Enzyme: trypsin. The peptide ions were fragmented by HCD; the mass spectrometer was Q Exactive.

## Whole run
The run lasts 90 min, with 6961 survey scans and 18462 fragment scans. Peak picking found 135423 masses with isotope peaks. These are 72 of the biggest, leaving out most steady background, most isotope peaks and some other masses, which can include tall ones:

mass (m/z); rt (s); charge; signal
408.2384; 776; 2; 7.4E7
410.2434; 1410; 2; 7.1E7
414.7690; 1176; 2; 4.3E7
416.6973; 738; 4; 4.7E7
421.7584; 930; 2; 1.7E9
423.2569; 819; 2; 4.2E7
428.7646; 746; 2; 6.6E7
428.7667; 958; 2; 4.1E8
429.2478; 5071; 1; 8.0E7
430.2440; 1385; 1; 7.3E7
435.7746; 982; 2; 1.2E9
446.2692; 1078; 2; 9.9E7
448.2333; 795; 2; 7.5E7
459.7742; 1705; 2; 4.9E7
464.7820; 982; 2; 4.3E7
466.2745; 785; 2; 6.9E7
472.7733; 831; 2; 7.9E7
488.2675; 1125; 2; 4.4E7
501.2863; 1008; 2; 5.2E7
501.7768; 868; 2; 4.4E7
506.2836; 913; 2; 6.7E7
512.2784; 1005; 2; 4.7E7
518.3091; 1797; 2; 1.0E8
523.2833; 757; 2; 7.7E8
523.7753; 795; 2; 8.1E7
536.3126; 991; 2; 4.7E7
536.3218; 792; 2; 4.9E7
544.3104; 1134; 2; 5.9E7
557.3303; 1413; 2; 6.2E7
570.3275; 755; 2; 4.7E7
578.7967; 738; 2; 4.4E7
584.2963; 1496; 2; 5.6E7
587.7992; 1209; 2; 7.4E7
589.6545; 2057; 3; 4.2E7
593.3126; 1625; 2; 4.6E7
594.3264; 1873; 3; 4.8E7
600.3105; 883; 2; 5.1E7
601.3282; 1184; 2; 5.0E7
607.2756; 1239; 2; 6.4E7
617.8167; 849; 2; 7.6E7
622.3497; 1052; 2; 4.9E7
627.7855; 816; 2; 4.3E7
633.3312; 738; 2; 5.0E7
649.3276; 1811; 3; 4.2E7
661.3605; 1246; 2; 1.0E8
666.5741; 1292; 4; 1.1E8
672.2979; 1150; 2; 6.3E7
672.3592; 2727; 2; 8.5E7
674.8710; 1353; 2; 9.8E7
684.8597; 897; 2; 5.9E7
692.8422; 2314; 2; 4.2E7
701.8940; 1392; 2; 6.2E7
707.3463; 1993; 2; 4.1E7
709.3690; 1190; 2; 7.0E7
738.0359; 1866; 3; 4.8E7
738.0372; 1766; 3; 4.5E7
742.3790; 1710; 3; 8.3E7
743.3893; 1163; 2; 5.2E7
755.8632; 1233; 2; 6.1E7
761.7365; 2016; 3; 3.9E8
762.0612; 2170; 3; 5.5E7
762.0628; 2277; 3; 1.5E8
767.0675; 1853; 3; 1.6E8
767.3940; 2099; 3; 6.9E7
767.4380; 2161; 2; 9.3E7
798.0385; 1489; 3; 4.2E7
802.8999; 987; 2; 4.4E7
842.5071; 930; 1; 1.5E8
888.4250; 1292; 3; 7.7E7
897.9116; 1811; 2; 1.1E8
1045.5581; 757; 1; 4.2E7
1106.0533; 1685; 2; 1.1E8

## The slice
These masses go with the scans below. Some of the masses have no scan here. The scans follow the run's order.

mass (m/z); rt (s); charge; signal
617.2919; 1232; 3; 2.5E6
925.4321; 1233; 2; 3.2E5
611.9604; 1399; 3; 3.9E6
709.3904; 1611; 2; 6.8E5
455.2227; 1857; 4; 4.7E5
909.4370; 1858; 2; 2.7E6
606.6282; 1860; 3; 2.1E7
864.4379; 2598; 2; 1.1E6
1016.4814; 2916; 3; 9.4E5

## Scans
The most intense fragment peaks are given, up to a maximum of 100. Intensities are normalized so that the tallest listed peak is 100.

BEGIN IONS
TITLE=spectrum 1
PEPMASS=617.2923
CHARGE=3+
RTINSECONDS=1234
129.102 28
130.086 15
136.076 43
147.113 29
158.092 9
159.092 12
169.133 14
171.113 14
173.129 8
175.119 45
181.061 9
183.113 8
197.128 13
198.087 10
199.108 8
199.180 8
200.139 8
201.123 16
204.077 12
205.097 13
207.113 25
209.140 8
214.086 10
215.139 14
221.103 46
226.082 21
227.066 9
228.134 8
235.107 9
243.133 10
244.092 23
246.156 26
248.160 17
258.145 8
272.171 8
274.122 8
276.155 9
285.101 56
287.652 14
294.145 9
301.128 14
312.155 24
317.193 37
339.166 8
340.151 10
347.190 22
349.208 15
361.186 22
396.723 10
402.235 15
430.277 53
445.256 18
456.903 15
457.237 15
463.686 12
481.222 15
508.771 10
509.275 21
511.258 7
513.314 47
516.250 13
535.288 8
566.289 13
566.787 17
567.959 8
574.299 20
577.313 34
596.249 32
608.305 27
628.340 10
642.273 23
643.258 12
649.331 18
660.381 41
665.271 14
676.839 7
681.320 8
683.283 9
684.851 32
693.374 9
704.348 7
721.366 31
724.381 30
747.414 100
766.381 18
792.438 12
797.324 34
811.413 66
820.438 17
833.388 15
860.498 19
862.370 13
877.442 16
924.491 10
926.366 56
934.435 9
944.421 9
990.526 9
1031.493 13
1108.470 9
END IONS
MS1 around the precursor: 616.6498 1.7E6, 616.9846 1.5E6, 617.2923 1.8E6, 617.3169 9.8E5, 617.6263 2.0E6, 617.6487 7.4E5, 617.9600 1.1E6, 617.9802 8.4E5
Assignment: M[Oxidation]HPVDSNELSFM[Oxidation]LAAR, secure
Peak assignments: y1-17 158.09; y1 175.12; b2-64 221.10; y2 246.16; b2 285.10; internal PVD 312.16; y3 317.19; y4 430.28; b8^2 463.69; b4 481.22; y5-64 513.31; y5 577.31; b5 596.25; internal PVDSNE 642.27; y6-64 660.38; b6-18 665.27; b6 683.28; y6 724.38; y7-64 747.41; b7 797.32; y7 811.41; y8-64 860.50; b8-64 862.37; y8 924.49; b8 926.37; b10-18 1108.47

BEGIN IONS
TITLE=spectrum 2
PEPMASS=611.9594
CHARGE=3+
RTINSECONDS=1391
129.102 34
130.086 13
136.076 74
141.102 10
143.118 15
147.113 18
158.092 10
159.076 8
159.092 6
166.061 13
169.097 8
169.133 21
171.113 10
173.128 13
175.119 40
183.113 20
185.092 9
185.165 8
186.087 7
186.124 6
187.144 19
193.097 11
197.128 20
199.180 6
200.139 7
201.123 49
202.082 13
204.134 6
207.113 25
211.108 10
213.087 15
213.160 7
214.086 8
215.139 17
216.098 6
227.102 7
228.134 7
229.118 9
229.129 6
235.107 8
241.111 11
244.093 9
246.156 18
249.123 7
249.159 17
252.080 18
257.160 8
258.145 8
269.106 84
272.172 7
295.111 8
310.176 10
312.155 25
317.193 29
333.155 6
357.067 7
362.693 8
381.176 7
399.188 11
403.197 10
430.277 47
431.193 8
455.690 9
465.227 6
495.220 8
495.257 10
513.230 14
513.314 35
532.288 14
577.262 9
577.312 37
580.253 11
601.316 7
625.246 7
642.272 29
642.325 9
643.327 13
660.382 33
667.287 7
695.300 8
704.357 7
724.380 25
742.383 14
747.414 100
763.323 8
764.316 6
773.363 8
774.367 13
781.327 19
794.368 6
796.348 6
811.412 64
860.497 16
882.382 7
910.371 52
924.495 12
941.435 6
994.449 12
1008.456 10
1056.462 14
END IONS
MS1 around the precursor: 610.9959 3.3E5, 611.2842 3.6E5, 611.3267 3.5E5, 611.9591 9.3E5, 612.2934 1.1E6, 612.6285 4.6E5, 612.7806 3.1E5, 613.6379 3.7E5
Compared with scan 1, this peptide measures about 16.00 Da lighter. The peaks in common include that scan's y1, y2, y3, y4, y5, y6, y7 and y8. Moved by the same mass: that scan's b2 to 269.11, b4 to 465.23, b5 to 580.25, b6 to 667.29, b7 to 781.33.
Assignment: MHPVDSNELSFM[Oxidation]LAAR, secure
Peak assignments: y1-17 158.09; y1 175.12; y2-17 229.13; a2 241.11; y2 246.16; b2 269.11; internal PVD 312.16; y3 317.19; y6^2 362.69; internal PVDS 399.19; y4 430.28; b8^2 455.69; b4 465.23; internal PVDSN 513.23; y5-64 513.31; y5 577.31; b5 580.25; internal PVDSNE 642.27; y6-64 660.38; b6 667.29; y6 724.38; y7-64 747.41; b7-18 763.32; b7 781.33; y7 811.41; y8-64 860.50; a8 882.38; b8 910.37; y8 924.50

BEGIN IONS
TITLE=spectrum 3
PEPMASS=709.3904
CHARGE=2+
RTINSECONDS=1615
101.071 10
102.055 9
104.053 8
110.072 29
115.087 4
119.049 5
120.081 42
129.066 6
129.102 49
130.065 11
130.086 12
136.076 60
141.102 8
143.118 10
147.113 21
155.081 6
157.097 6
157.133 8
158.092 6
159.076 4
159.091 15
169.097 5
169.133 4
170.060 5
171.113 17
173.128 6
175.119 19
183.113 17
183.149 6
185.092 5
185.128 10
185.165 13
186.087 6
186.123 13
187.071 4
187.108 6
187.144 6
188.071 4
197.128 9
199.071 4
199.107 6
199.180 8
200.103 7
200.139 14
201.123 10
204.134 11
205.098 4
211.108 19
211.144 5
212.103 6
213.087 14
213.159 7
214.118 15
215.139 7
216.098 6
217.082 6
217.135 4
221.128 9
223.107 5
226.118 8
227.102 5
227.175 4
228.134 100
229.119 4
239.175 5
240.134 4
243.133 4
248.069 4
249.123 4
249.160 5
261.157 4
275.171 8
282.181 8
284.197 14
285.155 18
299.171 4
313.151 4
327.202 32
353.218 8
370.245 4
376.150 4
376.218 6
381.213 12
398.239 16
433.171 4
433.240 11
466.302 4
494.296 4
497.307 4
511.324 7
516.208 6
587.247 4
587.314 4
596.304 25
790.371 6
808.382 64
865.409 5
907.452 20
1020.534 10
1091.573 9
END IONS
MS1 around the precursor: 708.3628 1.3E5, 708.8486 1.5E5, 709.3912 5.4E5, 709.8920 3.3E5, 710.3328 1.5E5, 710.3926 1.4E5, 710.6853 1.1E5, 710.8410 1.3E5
Assignment: LNVALVPDYGTAGK, secure
Peak assignments: internal AG-28 101.07; internal AG 129.07; y1-18 129.10; y1-17 130.09; immonium Y 136.08; internal VA-28 143.12; y1 147.11; internal AL-28 157.13; internal GT 159.08; internal VP-28 169.13; internal VA 171.11; internal PD-28 185.09; internal AL 185.13; internal LV-28 185.17; y2-18 186.12; y2-17 187.11; internal VP 197.13; a2 200.14; y2 204.13; b2-17 211.11; internal PD 213.09; internal LV 213.16; internal NV 214.12; b2 228.13; y3 275.17; internal VAL 284.20; internal NVA 285.16; b3 327.20; a4 370.25; internal PDY 376.15; y4 376.22; b4-17 381.21; b4 398.24; internal PDYG 433.17; y5 433.24; b5-17 494.30; b5 511.32; y12-17^2 587.31; y6 596.30; y8-18 790.37; y8 808.38; y9 907.45; y10 1020.53; y11 1091.57

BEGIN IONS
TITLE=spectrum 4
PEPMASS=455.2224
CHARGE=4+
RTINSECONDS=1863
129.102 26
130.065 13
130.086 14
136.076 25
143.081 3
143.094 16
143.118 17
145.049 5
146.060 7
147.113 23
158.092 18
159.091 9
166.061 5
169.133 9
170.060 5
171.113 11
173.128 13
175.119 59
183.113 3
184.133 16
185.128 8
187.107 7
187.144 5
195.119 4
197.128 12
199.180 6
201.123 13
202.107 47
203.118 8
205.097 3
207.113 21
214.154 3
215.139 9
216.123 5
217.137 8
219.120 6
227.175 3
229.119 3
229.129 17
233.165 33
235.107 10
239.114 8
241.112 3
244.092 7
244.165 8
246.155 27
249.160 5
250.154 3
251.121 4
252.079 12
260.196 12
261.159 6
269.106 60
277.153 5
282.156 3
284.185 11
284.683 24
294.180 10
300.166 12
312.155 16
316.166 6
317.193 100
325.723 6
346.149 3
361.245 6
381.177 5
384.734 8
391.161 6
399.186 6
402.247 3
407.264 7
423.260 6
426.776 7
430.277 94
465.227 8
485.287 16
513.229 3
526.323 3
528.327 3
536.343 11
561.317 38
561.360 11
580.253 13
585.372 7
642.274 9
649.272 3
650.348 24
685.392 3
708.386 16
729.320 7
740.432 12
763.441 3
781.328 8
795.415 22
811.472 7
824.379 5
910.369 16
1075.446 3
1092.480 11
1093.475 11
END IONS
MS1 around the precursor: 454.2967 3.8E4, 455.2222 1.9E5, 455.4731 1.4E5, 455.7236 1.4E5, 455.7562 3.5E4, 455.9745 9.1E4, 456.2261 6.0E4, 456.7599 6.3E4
Compared with scan 2, the neutral mass is about 16.00 Da lighter. The peaks in common include that scan's b4, b5, b7, b8, y1, y2, y3 and y4. Shifted by that mass: that scan's y5 to 561.32, y6 to 708.39, y7 to 795.42.
Assignment: MHPVDSNELSFMLAAR, secure
Peak assignments: internal AA 143.08; y1-17 158.09; internal PV-28 169.13; internal LS-28 173.13; y1 175.12; internal LS-18 183.11; internal LA 185.13; internal PV 197.13; internal LS 201.12; internal SF-28 207.11; y2-17 229.13; internal SF 235.11; a2 241.11; internal NE 244.09; y2 246.16; b2 269.11; y3-17 300.17; internal PVD 312.16; internal MLA 316.17; y3 317.19; internal PVDS 399.19; y4 430.28; b4 465.23; internal PVDSN 513.23; y5 561.32; b5 580.25; internal PVDSNE 642.27; b6-18 649.27; y6 708.39; b7 781.33; y7 795.42; b8 910.37; b10-18 1092.48; b10-18 iso1 1093.48

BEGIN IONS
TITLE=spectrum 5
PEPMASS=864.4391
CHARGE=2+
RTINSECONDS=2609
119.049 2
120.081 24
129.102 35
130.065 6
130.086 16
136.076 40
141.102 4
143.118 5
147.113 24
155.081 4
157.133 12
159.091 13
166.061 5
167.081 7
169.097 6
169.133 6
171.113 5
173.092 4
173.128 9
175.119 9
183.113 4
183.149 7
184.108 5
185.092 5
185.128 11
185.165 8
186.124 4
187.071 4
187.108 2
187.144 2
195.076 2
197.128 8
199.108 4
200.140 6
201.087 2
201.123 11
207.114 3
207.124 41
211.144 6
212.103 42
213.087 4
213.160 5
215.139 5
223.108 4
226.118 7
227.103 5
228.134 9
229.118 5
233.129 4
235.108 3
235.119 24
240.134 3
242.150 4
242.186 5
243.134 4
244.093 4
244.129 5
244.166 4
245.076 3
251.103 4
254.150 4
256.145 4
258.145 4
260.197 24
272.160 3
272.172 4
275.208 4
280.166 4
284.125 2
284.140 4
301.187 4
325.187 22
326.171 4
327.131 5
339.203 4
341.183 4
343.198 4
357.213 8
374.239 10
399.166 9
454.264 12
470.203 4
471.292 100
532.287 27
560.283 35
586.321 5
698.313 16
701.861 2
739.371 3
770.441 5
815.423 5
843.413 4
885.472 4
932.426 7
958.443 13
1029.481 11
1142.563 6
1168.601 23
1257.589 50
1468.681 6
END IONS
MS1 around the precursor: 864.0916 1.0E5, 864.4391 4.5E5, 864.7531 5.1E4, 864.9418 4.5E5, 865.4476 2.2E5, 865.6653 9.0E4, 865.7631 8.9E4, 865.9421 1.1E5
Assignment: [Gln->pyro-Glu]-QLTPHPWDALDPNLK, secure
Peak assignments: y1-18 129.10; y1-17 130.09; y1 147.11; immonium W 159.09; a2 197.13; b2-18 207.11; y2-18 242.19; y2 260.20; internal PNL 325.19; b3 326.17; internal DPN 327.13; y3-17 357.21; y3 374.24; internal PWD 399.17; y4-17 454.26; internal PWDA 470.20; y4 471.29; a5 532.29; b5 560.28; y5 586.32; internal PWDALD 698.31; y12^2 701.86; y7 770.44; a7 815.42; b7 843.41; y8 885.47; b8 958.44; b9 1029.48; b10 1142.56; y10 1168.60; b11 1257.59; b13 1468.68

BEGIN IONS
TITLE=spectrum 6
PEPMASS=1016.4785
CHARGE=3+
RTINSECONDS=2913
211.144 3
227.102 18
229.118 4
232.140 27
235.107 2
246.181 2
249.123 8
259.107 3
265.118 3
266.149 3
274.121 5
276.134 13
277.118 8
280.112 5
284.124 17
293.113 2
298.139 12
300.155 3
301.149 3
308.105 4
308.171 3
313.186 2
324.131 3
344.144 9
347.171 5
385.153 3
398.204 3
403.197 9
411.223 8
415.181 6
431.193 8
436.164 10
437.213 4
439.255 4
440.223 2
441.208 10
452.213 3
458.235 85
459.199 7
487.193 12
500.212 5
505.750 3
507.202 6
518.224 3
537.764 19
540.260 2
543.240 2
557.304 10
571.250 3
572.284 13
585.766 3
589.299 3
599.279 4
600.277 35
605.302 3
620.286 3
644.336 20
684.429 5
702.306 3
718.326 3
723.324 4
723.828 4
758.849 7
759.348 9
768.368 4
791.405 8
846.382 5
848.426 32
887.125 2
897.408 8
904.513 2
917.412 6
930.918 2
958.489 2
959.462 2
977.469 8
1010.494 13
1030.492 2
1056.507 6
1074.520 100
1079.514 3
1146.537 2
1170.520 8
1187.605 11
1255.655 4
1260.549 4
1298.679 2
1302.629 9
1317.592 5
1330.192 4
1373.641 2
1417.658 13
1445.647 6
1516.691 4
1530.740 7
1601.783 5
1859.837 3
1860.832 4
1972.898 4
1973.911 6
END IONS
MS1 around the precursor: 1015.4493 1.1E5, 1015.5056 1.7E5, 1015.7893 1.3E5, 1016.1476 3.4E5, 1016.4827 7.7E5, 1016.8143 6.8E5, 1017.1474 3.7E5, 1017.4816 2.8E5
Assignment: YEGHIPAELC[Carbamidomethyl]FQALDDLPEGFSVPEGR at M+1, secure
Peak assignments: internal IP 211.14; internal PE 227.10; internal LD 229.12; y2 232.14; internal FS 235.11; a2 265.12; internal LC[Carbamidomethyl] 274.12; internal FQ 276.13; internal C[Carbamidomethyl]F-28 280.11; internal PEG 284.12; b2 293.11; internal PAE 298.14; internal ALD 300.16; internal C[Carbamidomethyl]F 308.11; internal GHI 308.17; internal QAL 313.19; internal EGH 324.13; internal LDD 344.14; internal FQA 347.17; internal IPAE 411.22; internal ALDD 415.18; internal PEGF 431.19; internal C[Carbamidomethyl]FQ 436.16; internal EGHI 437.21; y4-18 440.22; y4-17 441.21; y4 458.24; a4 459.20; b4 487.19; b9^2 505.75; internal C[Carbamidomethyl]FQA 507.20; internal PEGFS 518.22; y10^2 537.76; y5 557.30; internal PAELC[Carbamidomethyl] 571.25; a5 572.28; b10^2 585.77; b5 600.28; y6 644.34; internal PAELC[Carbamidomethyl]F 718.33; b12^2 723.32; b12^2 iso1 723.83; b13^2 758.85; b13^2 iso1 759.35; b7 768.37; y7 791.41; y8 848.43; b8 897.41; y9-18 959.46; y9 977.47; b9 1010.49; y10-18 1056.51; y10 1074.52; b10 1170.52; y11 1187.61; y12 1302.63; b11 1317.59; y13 1417.66; b12 1445.65; b13 1516.69; y14 1530.74; y15 1601.78; b16 1859.84; b16 iso1 1860.83; b17 1972.90; b17 iso1 1973.91

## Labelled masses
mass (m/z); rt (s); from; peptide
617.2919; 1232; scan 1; M[Oxidation]HPVDSNELSFM[Oxidation]LAAR
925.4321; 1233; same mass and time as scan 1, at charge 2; M[Oxidation]HPVDSNELSFM[Oxidation]LAAR
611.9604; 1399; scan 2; MHPVDSNELSFM[Oxidation]LAAR
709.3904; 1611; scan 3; LNVALVPDYGTAGK
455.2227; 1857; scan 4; MHPVDSNELSFMLAAR
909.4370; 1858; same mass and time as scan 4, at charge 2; MHPVDSNELSFMLAAR
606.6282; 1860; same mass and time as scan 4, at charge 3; MHPVDSNELSFMLAAR
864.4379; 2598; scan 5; [Gln->pyro-Glu]-QLTPHPWDALDPNLK
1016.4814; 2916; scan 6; YEGHIPAELC[Carbamidomethyl]FQALDDLPEGFSVPEGR at M+1